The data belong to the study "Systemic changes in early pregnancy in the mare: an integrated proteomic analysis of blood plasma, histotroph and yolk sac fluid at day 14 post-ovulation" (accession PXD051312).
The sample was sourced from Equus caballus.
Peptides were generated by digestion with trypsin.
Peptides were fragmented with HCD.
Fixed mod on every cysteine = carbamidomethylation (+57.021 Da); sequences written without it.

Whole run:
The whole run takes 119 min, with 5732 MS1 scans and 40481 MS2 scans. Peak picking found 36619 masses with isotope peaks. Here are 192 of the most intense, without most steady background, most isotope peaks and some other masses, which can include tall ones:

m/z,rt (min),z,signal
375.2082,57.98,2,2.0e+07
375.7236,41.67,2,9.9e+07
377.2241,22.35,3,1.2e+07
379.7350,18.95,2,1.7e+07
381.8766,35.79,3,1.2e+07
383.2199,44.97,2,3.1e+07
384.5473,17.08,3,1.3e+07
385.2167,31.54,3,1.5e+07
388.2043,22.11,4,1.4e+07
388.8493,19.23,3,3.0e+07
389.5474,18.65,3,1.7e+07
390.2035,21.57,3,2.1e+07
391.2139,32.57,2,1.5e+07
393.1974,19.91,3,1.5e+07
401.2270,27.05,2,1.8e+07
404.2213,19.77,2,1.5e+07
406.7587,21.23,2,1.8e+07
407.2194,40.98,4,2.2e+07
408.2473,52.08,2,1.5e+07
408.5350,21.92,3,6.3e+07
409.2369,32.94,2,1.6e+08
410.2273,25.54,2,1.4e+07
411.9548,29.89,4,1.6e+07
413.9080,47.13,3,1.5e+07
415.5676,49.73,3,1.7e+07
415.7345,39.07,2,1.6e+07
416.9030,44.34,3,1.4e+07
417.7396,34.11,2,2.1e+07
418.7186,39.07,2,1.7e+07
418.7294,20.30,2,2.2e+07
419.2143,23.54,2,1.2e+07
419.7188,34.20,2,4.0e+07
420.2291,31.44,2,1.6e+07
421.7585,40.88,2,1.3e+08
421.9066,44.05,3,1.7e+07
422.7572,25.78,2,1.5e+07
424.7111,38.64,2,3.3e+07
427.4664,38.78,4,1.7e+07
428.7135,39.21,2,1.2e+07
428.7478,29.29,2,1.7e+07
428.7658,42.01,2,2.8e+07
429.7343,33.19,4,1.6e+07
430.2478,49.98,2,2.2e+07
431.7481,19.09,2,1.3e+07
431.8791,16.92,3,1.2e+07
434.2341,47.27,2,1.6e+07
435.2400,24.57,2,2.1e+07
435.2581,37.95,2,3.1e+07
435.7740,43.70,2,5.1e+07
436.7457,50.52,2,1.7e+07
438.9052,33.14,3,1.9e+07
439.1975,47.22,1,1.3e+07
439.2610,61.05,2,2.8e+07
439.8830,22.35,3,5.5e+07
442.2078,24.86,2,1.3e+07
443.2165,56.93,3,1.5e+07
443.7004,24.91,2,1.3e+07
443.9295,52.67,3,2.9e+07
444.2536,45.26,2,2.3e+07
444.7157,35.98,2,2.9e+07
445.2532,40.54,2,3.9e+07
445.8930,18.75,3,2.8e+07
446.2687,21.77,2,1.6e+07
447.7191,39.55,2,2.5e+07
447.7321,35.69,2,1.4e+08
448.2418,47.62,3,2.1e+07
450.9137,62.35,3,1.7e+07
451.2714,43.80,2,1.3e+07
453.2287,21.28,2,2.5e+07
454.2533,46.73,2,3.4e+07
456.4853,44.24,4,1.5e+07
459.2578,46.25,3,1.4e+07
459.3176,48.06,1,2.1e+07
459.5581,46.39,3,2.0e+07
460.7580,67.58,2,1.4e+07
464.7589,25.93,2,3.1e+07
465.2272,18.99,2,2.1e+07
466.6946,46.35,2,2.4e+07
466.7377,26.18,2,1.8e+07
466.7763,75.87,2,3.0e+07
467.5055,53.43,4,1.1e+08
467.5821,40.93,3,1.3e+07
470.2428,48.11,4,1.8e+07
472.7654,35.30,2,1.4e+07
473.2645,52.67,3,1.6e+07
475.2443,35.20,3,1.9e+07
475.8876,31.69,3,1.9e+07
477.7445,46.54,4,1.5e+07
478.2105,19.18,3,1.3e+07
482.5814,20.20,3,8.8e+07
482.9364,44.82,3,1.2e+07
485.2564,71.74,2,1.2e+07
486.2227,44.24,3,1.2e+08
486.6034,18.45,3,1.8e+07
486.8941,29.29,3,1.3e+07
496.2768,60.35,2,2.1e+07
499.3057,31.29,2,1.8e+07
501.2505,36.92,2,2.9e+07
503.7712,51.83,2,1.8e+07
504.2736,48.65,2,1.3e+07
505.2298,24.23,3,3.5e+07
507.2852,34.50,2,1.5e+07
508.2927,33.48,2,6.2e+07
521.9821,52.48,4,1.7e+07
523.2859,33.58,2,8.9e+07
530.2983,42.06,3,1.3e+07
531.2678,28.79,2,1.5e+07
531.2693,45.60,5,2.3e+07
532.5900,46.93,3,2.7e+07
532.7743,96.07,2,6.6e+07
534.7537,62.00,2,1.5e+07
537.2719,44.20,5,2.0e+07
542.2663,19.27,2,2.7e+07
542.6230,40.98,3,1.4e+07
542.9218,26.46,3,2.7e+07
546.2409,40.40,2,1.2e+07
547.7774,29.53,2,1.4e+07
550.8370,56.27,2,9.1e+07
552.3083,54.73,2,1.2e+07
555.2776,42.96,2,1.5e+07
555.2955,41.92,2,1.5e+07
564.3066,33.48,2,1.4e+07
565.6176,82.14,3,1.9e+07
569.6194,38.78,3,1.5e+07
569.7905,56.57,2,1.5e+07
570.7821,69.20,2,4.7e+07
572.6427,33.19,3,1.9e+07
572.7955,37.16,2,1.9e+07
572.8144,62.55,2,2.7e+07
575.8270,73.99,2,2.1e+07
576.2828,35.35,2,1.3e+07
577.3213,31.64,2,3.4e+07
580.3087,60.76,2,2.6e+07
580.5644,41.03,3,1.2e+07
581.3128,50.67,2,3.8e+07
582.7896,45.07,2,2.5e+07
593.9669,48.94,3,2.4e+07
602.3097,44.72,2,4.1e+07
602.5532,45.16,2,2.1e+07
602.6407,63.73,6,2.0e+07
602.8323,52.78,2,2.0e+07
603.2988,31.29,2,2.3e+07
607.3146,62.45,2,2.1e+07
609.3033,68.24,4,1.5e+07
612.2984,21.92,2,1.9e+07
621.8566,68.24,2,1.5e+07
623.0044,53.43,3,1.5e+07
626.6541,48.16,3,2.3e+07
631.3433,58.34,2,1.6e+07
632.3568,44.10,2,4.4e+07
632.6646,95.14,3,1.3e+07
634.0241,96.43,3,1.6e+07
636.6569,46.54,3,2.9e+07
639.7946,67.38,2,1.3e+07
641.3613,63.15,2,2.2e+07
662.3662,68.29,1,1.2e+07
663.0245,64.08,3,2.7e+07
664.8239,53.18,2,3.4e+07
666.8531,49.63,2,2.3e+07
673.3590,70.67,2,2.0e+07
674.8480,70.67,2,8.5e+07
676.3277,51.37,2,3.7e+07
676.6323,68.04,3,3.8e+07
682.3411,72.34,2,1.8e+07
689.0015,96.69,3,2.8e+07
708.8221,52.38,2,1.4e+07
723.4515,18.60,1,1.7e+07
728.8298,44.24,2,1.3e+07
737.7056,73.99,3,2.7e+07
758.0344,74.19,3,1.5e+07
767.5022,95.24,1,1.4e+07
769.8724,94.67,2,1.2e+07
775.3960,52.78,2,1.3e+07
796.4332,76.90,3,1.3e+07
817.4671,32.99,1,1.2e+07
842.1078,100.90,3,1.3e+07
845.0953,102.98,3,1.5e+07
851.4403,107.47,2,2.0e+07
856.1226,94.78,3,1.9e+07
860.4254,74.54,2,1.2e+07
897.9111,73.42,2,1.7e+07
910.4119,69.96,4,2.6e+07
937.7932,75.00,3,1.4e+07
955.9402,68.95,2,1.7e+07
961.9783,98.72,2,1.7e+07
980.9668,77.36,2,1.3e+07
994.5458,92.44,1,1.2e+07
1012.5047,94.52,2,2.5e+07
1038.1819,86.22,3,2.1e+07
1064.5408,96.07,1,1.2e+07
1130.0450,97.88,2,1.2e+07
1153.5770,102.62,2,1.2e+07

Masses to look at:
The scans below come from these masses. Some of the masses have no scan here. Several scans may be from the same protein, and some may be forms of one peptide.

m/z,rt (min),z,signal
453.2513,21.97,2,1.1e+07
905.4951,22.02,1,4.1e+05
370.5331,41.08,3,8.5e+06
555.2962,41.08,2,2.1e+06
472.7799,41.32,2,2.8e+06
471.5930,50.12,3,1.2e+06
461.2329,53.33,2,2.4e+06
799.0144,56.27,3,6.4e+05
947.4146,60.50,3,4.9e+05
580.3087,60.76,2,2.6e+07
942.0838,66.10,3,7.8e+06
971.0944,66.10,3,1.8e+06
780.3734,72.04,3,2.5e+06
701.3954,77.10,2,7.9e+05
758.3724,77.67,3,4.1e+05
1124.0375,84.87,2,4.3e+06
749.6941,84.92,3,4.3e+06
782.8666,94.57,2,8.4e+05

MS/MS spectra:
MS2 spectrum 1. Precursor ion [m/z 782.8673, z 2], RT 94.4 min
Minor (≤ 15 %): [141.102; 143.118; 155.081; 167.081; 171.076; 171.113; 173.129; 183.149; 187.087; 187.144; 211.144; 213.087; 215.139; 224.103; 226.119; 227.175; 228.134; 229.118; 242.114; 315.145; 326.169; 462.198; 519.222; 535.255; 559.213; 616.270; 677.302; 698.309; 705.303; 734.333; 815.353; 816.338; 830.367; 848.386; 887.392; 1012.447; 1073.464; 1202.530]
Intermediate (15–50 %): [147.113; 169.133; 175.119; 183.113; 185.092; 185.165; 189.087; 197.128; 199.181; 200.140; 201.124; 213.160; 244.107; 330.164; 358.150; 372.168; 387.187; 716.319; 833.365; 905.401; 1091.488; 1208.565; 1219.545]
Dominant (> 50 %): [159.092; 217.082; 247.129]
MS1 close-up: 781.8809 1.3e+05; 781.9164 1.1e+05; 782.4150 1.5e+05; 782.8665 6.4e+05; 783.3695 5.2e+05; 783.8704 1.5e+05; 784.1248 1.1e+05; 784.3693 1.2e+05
ID: TDLGPSYNGWQVLD
Est. probability: 99%
Identified fragments: 159.092 -> immonium W, 247.129 -> y2, 217.082 -> b2, 185.165 -> internal VL-CO, 213.160 -> internal VL, 358.150 -> internal NGW, 200.140 -> internal QV-CO, 905.401 -> b9, 716.319 -> b7-H2O, 330.164 -> b3, 185.092 -> internal PS, 244.107 -> internal GW, 372.168 -> internal GWQ, 189.087 -> a2, 387.187 -> b4, 1219.545 -> b11, 1091.488 -> b10, 734.333 -> b7, 887.392 -> b9-H2O, 462.198 -> internal PSYN, 228.134 -> internal QV, 1073.464 -> b10-H2O, 155.081 -> internal GP, 519.222 -> internal PSYNG, 229.118 -> y2-H2O, 315.145 -> internal WQ, 830.367 -> b8-H2O, 705.303 -> internal PSYNGW, 848.386 -> b8, 1202.530 -> b11-NH3, 143.118 -> internal LG-CO, 171.113 -> internal LG, 242.114 -> internal GPS, 167.081 -> internal PS-H2O, 224.103 -> internal GPS-H2O

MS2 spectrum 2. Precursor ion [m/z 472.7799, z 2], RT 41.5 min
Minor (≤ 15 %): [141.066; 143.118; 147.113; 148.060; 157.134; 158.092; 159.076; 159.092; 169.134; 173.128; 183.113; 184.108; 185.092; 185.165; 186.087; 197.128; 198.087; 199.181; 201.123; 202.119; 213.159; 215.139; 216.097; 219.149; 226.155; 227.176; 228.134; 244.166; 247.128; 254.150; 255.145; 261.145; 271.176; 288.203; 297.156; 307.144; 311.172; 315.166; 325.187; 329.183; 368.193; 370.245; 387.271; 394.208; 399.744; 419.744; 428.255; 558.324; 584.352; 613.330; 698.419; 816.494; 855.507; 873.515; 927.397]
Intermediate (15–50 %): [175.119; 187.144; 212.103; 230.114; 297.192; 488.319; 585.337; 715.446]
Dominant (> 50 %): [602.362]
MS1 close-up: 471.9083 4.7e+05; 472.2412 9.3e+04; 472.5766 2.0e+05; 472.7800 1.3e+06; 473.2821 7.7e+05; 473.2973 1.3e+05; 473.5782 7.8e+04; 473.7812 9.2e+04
ID: AGTLNTVLR
Est. probability: 99%
Identified fragments: 602.362 -> y5, 715.446 -> y6, 488.319 -> y4, 175.119 -> y1, 187.144 -> internal TL-CO, 585.337 -> y5-NH3, 230.114 -> b3, 212.103 -> b3-H2O, 288.203 -> y2, 387.271 -> y3, 584.352 -> y5-H2O, 271.176 -> y2-NH3, 428.255 -> y8-H2O(2+), 873.515 -> y8, 197.128 -> internal TL-H2O, 185.165 -> internal VL-CO, 213.159 -> internal VL, 816.494 -> y7, 698.419 -> y6-NH3, 159.076 -> internal GT, 228.134 -> internal LN, 215.139 -> internal TL, 173.128 -> internal TV-CO, 158.092 -> y1-NH3, 311.172 -> internal TLN-H2O, 216.097 -> internal NT, 201.123 -> internal TV, 315.166 -> internal NTV, 329.183 -> internal TLN, 297.156 -> internal NTV-H2O, 399.744 -> y7-H2O(2+), 183.113 -> internal TV-H2O, 198.087 -> internal NT-H2O, 855.507 -> y8-H2O, 202.119 -> a3, 370.245 -> y3-NH3, 325.187 -> b4-H2O, 141.066 -> internal GT-H2O

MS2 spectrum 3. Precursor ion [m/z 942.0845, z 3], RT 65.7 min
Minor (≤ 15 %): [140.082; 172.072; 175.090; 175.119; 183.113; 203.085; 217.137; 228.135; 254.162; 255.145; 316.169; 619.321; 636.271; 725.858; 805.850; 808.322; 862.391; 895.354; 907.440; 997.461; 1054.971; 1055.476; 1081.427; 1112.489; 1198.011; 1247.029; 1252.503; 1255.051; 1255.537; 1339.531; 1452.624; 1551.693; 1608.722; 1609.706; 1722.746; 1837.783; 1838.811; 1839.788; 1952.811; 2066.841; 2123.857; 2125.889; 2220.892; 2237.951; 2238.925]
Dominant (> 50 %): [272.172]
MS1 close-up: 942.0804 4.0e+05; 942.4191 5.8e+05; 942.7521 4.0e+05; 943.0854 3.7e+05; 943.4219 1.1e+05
ID: AMINGNDDNGVISGNWSGDYSGGRDPR
Est. probability: 90%
Identified fragments: 272.172 -> y2, 175.090 -> a2, 175.119 -> y1, 203.085 -> b2, 907.440 -> y8, 255.145 -> y2-NH3, 1198.011 -> y23(2+), 254.162 -> y2-H2O, 1255.051 -> y24(2+), 228.135 -> internal IN, 862.391 -> y16(2+), 997.461 -> y19(2+), 805.850 -> y15(2+), 1055.476 -> y20(2+)+i, 172.072 -> internal NG, 316.169 -> b3, 1112.489 -> y21(2+), 1054.971 -> y20(2+)

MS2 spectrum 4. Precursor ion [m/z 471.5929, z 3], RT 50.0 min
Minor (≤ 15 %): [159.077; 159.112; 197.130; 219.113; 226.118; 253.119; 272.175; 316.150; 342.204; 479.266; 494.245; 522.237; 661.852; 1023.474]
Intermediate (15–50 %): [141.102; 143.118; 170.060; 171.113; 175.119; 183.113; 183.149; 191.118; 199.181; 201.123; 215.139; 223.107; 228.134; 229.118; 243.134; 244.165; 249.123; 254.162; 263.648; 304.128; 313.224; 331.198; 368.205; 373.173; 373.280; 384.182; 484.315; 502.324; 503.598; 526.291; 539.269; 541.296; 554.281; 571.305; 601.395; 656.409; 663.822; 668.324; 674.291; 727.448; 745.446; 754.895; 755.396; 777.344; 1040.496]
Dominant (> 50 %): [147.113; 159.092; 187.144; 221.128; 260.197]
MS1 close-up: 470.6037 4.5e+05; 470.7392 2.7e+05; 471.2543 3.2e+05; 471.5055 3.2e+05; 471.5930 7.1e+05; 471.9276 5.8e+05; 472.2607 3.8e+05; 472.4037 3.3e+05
ID: PRNWNGSVEILK
Est. probability: 99%
Identified fragments: 159.092 -> immonium W, 147.113 -> y1, 260.197 -> y2, 187.144 -> y3(2+), 502.324 -> y4, 368.205 -> b3, 254.162 -> b2, 745.446 -> y7, 526.291 -> a4, 601.395 -> y5, 373.280 -> y3, 554.281 -> b4, 484.315 -> y4-H2O, 571.305 -> y10-H2O(2+), 668.324 -> b5, 373.173 -> internal GSVE, 1040.496 -> b9, 342.204 -> internal VEI, 316.150 -> internal SVE, 1023.474 -> b9-NH3

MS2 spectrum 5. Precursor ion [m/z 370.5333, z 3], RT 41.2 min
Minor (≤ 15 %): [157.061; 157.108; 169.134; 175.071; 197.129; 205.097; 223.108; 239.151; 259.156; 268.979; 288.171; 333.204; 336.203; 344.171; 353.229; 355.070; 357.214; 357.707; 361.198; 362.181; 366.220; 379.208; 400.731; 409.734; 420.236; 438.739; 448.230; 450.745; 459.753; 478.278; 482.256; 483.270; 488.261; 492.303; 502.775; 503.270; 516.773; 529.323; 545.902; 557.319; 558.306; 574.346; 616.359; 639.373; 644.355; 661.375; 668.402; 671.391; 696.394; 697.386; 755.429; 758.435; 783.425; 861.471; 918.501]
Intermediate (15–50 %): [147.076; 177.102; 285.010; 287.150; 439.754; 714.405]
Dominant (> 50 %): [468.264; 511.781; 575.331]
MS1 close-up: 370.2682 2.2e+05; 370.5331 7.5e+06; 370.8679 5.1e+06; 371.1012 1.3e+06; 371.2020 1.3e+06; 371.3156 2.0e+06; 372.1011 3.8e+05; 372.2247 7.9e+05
ID: SSGFRPVRFG
Est. probability: 99%
Identified fragments: 575.331 -> y5, 468.264 -> y8(2+), 511.781 -> y9(2+), 147.076 -> a2, 714.405 -> y6-NH3, 439.754 -> y7(2+), 223.108 -> y2, 361.198 -> y3-H2O, 357.707 -> y6-NH3(2+), 366.220 -> y6(2+), 362.181 -> y3-NH3, 175.071 -> b2, 448.230 -> internal SGFR, 379.208 -> y3, 502.775 -> y9-H2O(2+), 205.097 -> y2-H2O, 353.229 -> internal RPV, 478.278 -> y4, 169.134 -> internal PV-CO, 288.171 -> y5(2+), 503.270 -> y9-NH3(2+), 157.061 -> b2-H2O, 558.306 -> y5-NH3, 861.471 -> y7-NH3, 197.129 -> internal PV, 459.753 -> y8-NH3(2+), 918.501 -> y8-NH3

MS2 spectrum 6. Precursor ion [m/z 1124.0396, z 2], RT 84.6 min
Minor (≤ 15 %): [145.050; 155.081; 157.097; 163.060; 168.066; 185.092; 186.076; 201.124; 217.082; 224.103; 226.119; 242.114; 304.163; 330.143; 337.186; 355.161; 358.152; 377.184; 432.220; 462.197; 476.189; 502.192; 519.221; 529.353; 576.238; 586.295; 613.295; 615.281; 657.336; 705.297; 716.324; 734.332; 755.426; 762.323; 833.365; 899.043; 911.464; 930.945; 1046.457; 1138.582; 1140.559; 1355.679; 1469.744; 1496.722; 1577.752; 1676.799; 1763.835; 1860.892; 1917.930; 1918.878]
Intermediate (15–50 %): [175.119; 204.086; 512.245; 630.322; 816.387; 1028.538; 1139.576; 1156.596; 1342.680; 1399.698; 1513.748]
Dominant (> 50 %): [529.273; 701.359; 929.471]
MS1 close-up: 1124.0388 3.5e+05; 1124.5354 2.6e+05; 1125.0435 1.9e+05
Compared with scan 1, this peptide measures about 682.34 Da heavier. Shared peaks include that scan's b2 and b7. Shifted by that mass: scan 1's y2 to 929.471 (y8 here).
ID: TDLGPSYNGWQVLDATPQER
Est. probability: 99%
Identified fragments: 529.273 -> y4, 701.359 -> y6, 929.471 -> y8, 816.387 -> y7, 1399.698 -> y12, 1028.538 -> y9, 1513.748 -> y13, 1156.596 -> y10, 630.322 -> y5, 175.119 -> y1, 1342.680 -> y11, 512.245 -> y4-NH3, 1139.576 -> y10-NH3, 1676.799 -> y14, 462.197 -> internal PSYN, 217.082 -> b2, 519.221 -> internal PSYNG, 185.092 -> internal PS, 1496.722 -> y13-NH3, 304.163 -> y2, 1763.835 -> y15, 1860.892 -> y16, 155.081 -> internal GP, 224.103 -> internal GPS-H2O, 734.332 -> b7, 1138.582 -> y10-H2O, 1917.930 -> y17, 242.114 -> internal GPS, 355.161 -> internal PQE, 157.097 -> internal PS-CO, 613.295 -> y5-NH3, 226.119 -> internal PQ, 358.152 -> internal NGW, 930.945 -> y16(2+), 716.324 -> b7-H2O, 432.220 -> y3, 705.297 -> internal PSYNGW, 911.464 -> y8-H2O

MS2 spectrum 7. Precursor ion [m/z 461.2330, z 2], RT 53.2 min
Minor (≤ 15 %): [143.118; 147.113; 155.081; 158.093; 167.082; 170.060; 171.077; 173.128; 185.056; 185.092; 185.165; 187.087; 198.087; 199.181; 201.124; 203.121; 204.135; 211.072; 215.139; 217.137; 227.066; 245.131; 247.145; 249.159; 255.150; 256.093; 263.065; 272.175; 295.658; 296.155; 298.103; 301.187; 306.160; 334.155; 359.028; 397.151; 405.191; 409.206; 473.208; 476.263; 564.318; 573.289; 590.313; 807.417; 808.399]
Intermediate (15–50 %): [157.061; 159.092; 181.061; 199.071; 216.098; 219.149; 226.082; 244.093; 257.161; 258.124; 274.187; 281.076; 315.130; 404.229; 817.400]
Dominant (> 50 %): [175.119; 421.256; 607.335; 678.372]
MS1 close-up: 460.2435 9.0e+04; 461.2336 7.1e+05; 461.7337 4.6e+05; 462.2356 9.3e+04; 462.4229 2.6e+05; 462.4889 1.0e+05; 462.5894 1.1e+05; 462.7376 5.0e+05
ID: NEAWFVR
Est. probability: 99%
Identified fragments: 678.372 -> y5, 607.335 -> y4, 175.119 -> y1, 421.256 -> y3, 216.098 -> a2, 159.092 -> immonium W, 244.093 -> b2, 274.187 -> y2, 258.124 -> internal AW, 226.082 -> b2-H2O, 404.229 -> y3-NH3, 219.149 -> internal FV-CO, 257.161 -> y2-NH3, 315.130 -> b3, 227.066 -> b2-NH3, 405.191 -> internal AWF, 158.093 -> y1-NH3, 590.313 -> y4-NH3, 306.160 -> internal WF-CO, 807.417 -> y6, 247.145 -> internal FV, 295.658 -> y4-NH3(2+), 298.103 -> b3-NH3, 334.155 -> internal WF

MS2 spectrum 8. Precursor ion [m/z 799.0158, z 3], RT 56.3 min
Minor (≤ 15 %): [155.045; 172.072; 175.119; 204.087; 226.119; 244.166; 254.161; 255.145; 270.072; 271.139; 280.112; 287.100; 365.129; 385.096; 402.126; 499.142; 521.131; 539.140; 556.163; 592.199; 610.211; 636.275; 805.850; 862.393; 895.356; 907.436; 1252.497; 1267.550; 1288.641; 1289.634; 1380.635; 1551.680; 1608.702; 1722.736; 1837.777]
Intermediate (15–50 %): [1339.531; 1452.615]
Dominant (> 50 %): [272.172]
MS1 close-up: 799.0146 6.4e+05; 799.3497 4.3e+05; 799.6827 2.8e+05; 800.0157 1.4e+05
Compared with scan 3, the neutral mass is about 429.21 Da lighter. The peaks in common include that scan's y1, y2, y8, y15(2+) and y16(2+).
ID: GNDDNGVISGNWSGDYSGGRDPR
Est. probability: 90%
Identified fragments: 272.172 -> y2, 175.119 -> y1, 172.072 -> b2, 556.163 -> b6-NH3, 499.142 -> b5-NH3, 862.393 -> y16(2+), 255.145 -> y2-NH3, 254.161 -> y2-H2O, 402.126 -> b4, 805.850 -> y15(2+), 287.100 -> b3, 270.072 -> b3-NH3, 155.045 -> b2-NH3, 907.436 -> y8, 385.096 -> b4-NH3, 271.139 -> internal NGV

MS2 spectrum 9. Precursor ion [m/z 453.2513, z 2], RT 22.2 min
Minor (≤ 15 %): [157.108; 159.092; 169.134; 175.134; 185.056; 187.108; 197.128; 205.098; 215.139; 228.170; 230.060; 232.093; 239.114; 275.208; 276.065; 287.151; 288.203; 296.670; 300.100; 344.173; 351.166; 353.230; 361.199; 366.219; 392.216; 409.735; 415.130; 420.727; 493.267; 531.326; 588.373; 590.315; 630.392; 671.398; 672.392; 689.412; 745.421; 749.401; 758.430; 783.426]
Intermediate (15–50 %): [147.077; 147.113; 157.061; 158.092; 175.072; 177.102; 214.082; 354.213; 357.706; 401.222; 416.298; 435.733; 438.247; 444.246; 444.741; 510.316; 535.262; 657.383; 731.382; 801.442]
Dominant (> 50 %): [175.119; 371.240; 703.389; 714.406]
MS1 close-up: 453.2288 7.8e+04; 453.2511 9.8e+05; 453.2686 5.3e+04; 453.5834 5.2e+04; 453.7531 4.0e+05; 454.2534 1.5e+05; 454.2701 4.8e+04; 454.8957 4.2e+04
Against scan 5, this peptide measures about 204.09 Da lighter. The peaks in common include scan 5's b2. Moved by the same mass, divided by the ion's charge: that scan's y3 to 175.119 (y1 here), y5 to 371.240 (y3 here), y8(2+) to 366.219 (y6(2+) here), y9(2+) to 409.735 (y7(2+) here).
ID: SSGFRPVR
Est. probability: 98%
Identified fragments: 714.406 -> y6-NH3, 175.119 -> y1, 371.240 -> y3, 703.389 -> a7, 147.077 -> a2, 510.316 -> y4-NH3, 444.246 -> prec-H2O(2+), 657.383 -> y5-NH3, 175.072 -> b2, 801.442 -> y7-NH3, 214.082 -> b3-H2O, 401.222 -> y7-NH3(2+), 731.382 -> b7, 354.213 -> y3-NH3, 177.102 -> internal GF-CO, 157.061 -> b2-H2O, 535.262 -> b5, 444.741 -> prec-NH3(2+), 158.092 -> y1-NH3, 357.706 -> y6-NH3(2+), 366.219 -> y6(2+), 169.134 -> internal PV-CO, 409.735 -> y7(2+), 197.128 -> internal PV, 205.098 -> internal GF, 232.093 -> b3, 361.199 -> internal GFR, 157.108 -> y1-H2O, 353.230 -> y3-H2O

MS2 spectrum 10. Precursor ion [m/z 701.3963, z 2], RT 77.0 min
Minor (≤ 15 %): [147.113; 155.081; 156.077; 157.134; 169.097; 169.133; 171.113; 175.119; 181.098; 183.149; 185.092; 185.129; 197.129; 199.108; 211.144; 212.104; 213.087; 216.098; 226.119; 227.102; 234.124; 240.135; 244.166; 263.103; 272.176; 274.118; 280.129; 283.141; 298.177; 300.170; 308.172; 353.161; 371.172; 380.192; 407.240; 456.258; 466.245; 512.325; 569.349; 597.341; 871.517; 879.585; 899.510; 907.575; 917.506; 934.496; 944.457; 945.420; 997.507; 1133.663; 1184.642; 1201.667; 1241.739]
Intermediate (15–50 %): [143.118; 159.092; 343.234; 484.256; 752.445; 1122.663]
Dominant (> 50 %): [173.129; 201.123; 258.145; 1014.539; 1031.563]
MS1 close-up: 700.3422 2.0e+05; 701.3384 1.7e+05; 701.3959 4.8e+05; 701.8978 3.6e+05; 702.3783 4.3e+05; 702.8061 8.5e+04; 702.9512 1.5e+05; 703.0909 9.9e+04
ID: SLGIPARVITNFN
Est. probability: 99%
Identified fragments: 1031.563 -> y9, 258.145 -> b3, 173.129 -> a2, 201.123 -> b2, 1014.539 -> y9-NH3, 143.118 -> internal LG-CO, 1122.663 -> b11, 280.129 -> y2, 183.149 -> internal IP-CO, 1201.667 -> y11, 211.144 -> internal IP, 171.113 -> internal LG, 263.103 -> y2-NH3, 907.575 -> b9, 240.135 -> b3-H2O, 216.098 -> internal TN, 1184.642 -> y11-NH3, 169.097 -> internal PA

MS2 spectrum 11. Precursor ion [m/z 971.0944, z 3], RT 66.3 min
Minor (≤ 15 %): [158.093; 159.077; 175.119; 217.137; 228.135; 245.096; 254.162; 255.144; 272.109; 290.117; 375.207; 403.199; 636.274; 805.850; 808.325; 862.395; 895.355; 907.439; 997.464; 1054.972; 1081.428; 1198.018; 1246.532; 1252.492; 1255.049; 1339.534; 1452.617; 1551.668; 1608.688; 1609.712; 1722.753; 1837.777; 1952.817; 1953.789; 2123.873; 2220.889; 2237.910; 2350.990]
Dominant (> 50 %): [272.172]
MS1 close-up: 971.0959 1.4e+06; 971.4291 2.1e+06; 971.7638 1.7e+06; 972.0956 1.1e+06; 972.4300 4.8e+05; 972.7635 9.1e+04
Relative to scan 3, this peptide measures about 87.03 Da heavier. The two peak together, so the shorter may have broken off the longer in the ion source. The peaks in common include that scan's y2, y8, y15(2+), y16(2+), y19(2+), y20(2+), y23(2+) and y24(2+). Shifted by that mass: scan 3's b2 to 290.117 (b3 here), b3 to 403.199 (b4 here).
ID: SAMINGNDDNGVISGNWSGDYSGGRDPR
Est. probability: 90%
Identified fragments: 272.172 -> y2, 175.119 -> y1, 290.117 -> b3, 2237.910 -> b22-NH3, 159.077 -> b2, 907.439 -> y8, 255.144 -> y2-NH3, 1255.049 -> y24(2+), 997.464 -> y19(2+), 254.162 -> y2-H2O, 1198.018 -> y23(2+), 805.850 -> y15(2+), 1054.972 -> y20(2+), 862.395 -> y16(2+), 1246.532 -> y24-NH3(2+), 375.207 -> a4, 403.199 -> b4, 272.109 -> b3-H2O, 158.093 -> y1-NH3, 228.135 -> internal IN

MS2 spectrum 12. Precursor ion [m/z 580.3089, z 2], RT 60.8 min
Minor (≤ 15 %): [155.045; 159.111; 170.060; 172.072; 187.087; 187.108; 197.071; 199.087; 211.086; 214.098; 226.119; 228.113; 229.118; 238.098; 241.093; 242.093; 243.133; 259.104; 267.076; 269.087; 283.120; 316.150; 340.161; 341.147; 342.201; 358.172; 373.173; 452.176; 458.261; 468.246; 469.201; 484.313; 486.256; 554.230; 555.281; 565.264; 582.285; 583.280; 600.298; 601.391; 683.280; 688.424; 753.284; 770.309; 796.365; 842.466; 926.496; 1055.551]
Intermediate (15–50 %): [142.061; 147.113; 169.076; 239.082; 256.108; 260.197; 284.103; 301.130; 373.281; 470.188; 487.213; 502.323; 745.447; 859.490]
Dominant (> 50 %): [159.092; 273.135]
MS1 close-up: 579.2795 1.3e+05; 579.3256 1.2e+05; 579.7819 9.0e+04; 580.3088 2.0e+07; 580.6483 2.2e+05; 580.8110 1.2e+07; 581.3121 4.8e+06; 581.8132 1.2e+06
Against scan 4, the neutral mass is about 253.15 Da lighter. Shared peaks include that scan's y1, y2, y3, y4, y5 and y7. Shifted by that mass: scan 4's b4 to 301.130 (b2 here).
ID: NWNGSVEILK
Est. probability: 99%
Identified fragments: 273.135 -> a2, 159.092 -> immonium W, 859.490 -> y8, 284.103 -> b2-NH3, 745.447 -> y7, 260.197 -> y2, 147.113 -> y1, 301.130 -> b2, 502.323 -> y4, 373.281 -> y3, 373.173 -> internal GSVE, 842.466 -> y8-NH3, 601.391 -> y5, 241.093 -> internal NGS-H2O, 229.118 -> internal VE, 283.120 -> b2-H2O, 688.424 -> y6, 159.111 -> internal SV-CO, 484.313 -> y4-H2O, 316.150 -> internal SVE, 259.104 -> internal NGS, 243.133 -> internal EI, 172.072 -> internal NG, 342.201 -> internal VEI, 770.309 -> b7-NH3, 358.172 -> internal NGSV, 187.108 -> internal SV

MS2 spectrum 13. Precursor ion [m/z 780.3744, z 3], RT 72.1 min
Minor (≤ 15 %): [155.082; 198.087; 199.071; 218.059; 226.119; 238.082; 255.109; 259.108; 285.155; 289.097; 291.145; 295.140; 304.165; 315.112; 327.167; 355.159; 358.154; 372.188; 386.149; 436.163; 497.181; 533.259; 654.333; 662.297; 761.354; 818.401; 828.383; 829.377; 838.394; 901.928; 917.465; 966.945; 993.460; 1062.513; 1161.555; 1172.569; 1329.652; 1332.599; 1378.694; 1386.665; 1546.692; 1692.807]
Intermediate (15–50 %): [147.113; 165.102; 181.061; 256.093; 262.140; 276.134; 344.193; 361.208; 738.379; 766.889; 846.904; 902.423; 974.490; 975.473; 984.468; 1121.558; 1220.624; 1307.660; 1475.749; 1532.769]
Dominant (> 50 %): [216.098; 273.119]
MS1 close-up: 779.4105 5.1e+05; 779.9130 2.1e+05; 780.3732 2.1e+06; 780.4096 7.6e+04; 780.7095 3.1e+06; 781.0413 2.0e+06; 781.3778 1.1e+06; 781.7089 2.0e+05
ID: SQGVFQCGPASVFGVREGDVDK
Est. probability: 99%
Identified fragments: 273.119 -> b3, 216.098 -> b2, 1121.558 -> y10, 276.134 -> internal FQ, 846.904 -> y16(2+), 344.193 -> a4, 974.490 -> y9, 902.423 -> y17-NH3(2+), 766.889 -> y15(2+), 1532.769 -> y15, 1307.660 -> y12, 262.140 -> y2, 738.379 -> y14(2+), 984.468 -> y18(2+), 361.208 -> y3, 147.113 -> y1, 1220.624 -> y11, 1475.749 -> y14, 256.093 -> b3-NH3, 372.188 -> b4, 818.401 -> y7, 1692.807 -> y16, 199.071 -> b2-NH3, 901.928 -> y17-H2O(2+), 654.333 -> y12(2+), 226.119 -> internal GPA, 315.112 -> internal CGP, 386.149 -> internal CGPA, 436.163 -> internal FQC, 838.394 -> y16-NH3(2+), 198.087 -> b2-H2O, 1378.694 -> y13, 289.097 -> internal QC, 1062.513 -> y20(2+), 533.259 -> y5, 304.165 -> internal GVF, 255.109 -> b3-H2O, 917.465 -> y8, 218.059 -> internal CG, 355.159 -> b4-NH3, 285.155 -> internal QGV, 155.082 -> internal GP, 662.297 -> y6

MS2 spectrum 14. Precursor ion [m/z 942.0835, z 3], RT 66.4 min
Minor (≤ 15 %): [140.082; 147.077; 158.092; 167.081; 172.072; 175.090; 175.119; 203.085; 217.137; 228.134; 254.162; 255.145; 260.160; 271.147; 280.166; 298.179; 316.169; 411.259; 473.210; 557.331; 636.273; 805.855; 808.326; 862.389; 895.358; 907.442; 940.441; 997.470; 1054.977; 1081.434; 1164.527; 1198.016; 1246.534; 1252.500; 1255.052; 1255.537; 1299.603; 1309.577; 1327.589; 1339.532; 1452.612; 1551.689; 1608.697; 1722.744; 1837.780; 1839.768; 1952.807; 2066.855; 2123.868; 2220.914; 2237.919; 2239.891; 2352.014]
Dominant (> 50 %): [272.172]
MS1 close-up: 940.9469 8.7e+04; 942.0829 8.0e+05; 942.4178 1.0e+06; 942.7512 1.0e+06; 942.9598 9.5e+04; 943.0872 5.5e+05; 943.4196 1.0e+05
Same precursor as scan 3. Shared peaks include that scan's y2, y8, y15(2+), y16(2+), y19(2+), y20(2+), y23(2+) and y24(2+).
ID: AMINGNDDNGVISGNWSGDYSGGRDPR
Est. probability: 90%
Identified fragments: 272.172 -> y2, 203.085 -> b2, 175.119 -> y1, 175.090 -> a2, 907.442 -> y8, 255.145 -> y2-NH3, 997.470 -> y19(2+), 228.134 -> internal IN, 862.389 -> y16(2+), 254.162 -> y2-H2O, 805.855 -> y15(2+), 1255.052 -> y24(2+), 1198.016 -> y23(2+), 172.072 -> internal NG, 158.092 -> y1-NH3, 940.441 -> y18(2+), 1246.534 -> y24-NH3(2+), 316.169 -> b3, 1054.977 -> y20(2+)

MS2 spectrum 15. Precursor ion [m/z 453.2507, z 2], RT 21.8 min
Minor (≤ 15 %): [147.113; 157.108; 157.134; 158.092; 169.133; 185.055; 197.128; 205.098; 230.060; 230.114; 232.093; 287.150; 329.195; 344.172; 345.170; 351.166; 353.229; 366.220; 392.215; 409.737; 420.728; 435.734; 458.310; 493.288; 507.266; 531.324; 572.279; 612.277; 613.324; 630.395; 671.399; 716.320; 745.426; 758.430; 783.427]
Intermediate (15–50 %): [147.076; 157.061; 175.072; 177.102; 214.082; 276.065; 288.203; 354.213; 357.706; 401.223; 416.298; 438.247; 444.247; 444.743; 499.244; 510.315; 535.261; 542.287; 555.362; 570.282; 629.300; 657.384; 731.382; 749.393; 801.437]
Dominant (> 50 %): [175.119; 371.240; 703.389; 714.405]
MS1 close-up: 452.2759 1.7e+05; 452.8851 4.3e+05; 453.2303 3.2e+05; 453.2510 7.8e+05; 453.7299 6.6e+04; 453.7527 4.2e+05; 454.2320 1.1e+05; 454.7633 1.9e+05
Same precursor as scan 9 and at about the same time. Recurring here: that scan's b2, b3, b5, b7, y1, y3, y6(2+) and y7(2+).
ID: SSGFRPVR
Est. probability: 98%
Identified fragments: 714.405 -> y6-NH3, 175.119 -> y1, 371.240 -> y3, 703.389 -> a7, 147.076 -> a2, 510.315 -> y4-NH3, 444.247 -> prec-H2O(2+), 175.072 -> b2, 657.384 -> y5-NH3, 801.437 -> y7-NH3, 177.102 -> internal GF-CO, 535.261 -> b5, 214.082 -> b3-H2O, 157.061 -> b2-H2O, 401.223 -> y7-NH3(2+), 731.382 -> b7, 354.213 -> y3-NH3, 444.743 -> prec-NH3(2+), 357.706 -> y6-NH3(2+), 158.092 -> y1-NH3, 366.220 -> y6(2+), 169.133 -> internal PV-CO, 205.098 -> internal GF, 409.737 -> y7(2+), 329.195 -> y5-NH3(2+), 232.093 -> b3, 157.108 -> y1-H2O, 353.229 -> y3-H2O, 197.128 -> internal PV, 507.266 -> a5
Apparently also in the isolation window: CDVDIRK, charge 2, m/z 453.23; its peaks: 147.113 -> y1, 276.065 -> b2, 416.298 -> y3, 531.324 -> y4, 630.395 -> y5, 745.426 -> y6

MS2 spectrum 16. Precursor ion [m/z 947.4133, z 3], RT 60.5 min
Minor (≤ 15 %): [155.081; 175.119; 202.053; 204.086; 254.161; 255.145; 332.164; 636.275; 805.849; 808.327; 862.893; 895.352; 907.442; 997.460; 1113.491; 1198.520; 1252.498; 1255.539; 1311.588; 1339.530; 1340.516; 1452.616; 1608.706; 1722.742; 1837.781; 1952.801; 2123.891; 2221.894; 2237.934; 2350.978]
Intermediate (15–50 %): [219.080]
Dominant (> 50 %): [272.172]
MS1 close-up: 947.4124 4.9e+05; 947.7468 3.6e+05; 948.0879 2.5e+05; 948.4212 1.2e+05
Against scan 3, the neutral mass is about 15.99 Da heavier. Shared peaks include that scan's y1, y2, y8, y15(2+) and y19(2+). Moved by the same mass: that scan's b3 to 332.164.
ID: AM[Oxidation]INGNDDNGVISGNWSGDYSGGRDPR
Est. probability: 90%
Identified fragments: 272.172 -> y2, 219.080 -> b2, 175.119 -> y1, 255.145 -> y2-NH3, 907.442 -> y8, 254.161 -> y2-H2O, 332.164 -> b3, 997.460 -> y19(2+), 155.081 -> b2-CH4SO, 805.849 -> y15(2+), 1311.588 -> y25(2+)

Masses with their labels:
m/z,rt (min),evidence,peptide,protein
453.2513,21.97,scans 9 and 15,SSGFRPVR,TGM3
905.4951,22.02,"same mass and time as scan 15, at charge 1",SSGFRPVR,TGM3
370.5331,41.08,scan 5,SSGFRPVRFG,TGM3
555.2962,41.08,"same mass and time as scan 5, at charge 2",SSGFRPVRFG,TGM3
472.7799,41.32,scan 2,AGTLNTVLR,TGM3
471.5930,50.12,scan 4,PRNWNGSVEILK,TGM3
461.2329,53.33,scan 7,NEAWFVR,TGM3
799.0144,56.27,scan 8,GNDDNGVISGNWSGDYSGGRDPR,TGM3
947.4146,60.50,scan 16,AM[Oxidation]INGNDDNGVISGNWSGDYSGGRDPR,TGM3
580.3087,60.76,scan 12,NWNGSVEILK,TGM3
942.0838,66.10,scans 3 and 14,AMINGNDDNGVISGNWSGDYSGGRDPR,TGM3
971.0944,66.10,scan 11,SAMINGNDDNGVISGNWSGDYSGGRDPR,TGM3
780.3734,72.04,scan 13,SQGVFQCGPASVFGVREGDVDK,TGM3
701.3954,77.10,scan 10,SLGIPARVITNFN,TGM3
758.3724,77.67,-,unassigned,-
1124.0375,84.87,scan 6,TDLGPSYNGWQVLDATPQER,TGM3
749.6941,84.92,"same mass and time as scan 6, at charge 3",TDLGPSYNGWQVLDATPQER,TGM3
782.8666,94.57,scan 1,TDLGPSYNGWQVLD,TGM3

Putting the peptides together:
- Scans 1, 2, 3, 4, 5, 6, 7, 8, 9, 10, 11, 12, 13, 14, 15 and 16: 13 peptides of protein-glutamine gamma-glutamyltransferase (TGM3, F6YMM5). These scans cover residues 222-259, 263-272, 278-299 and 335-383 of its 694 residues.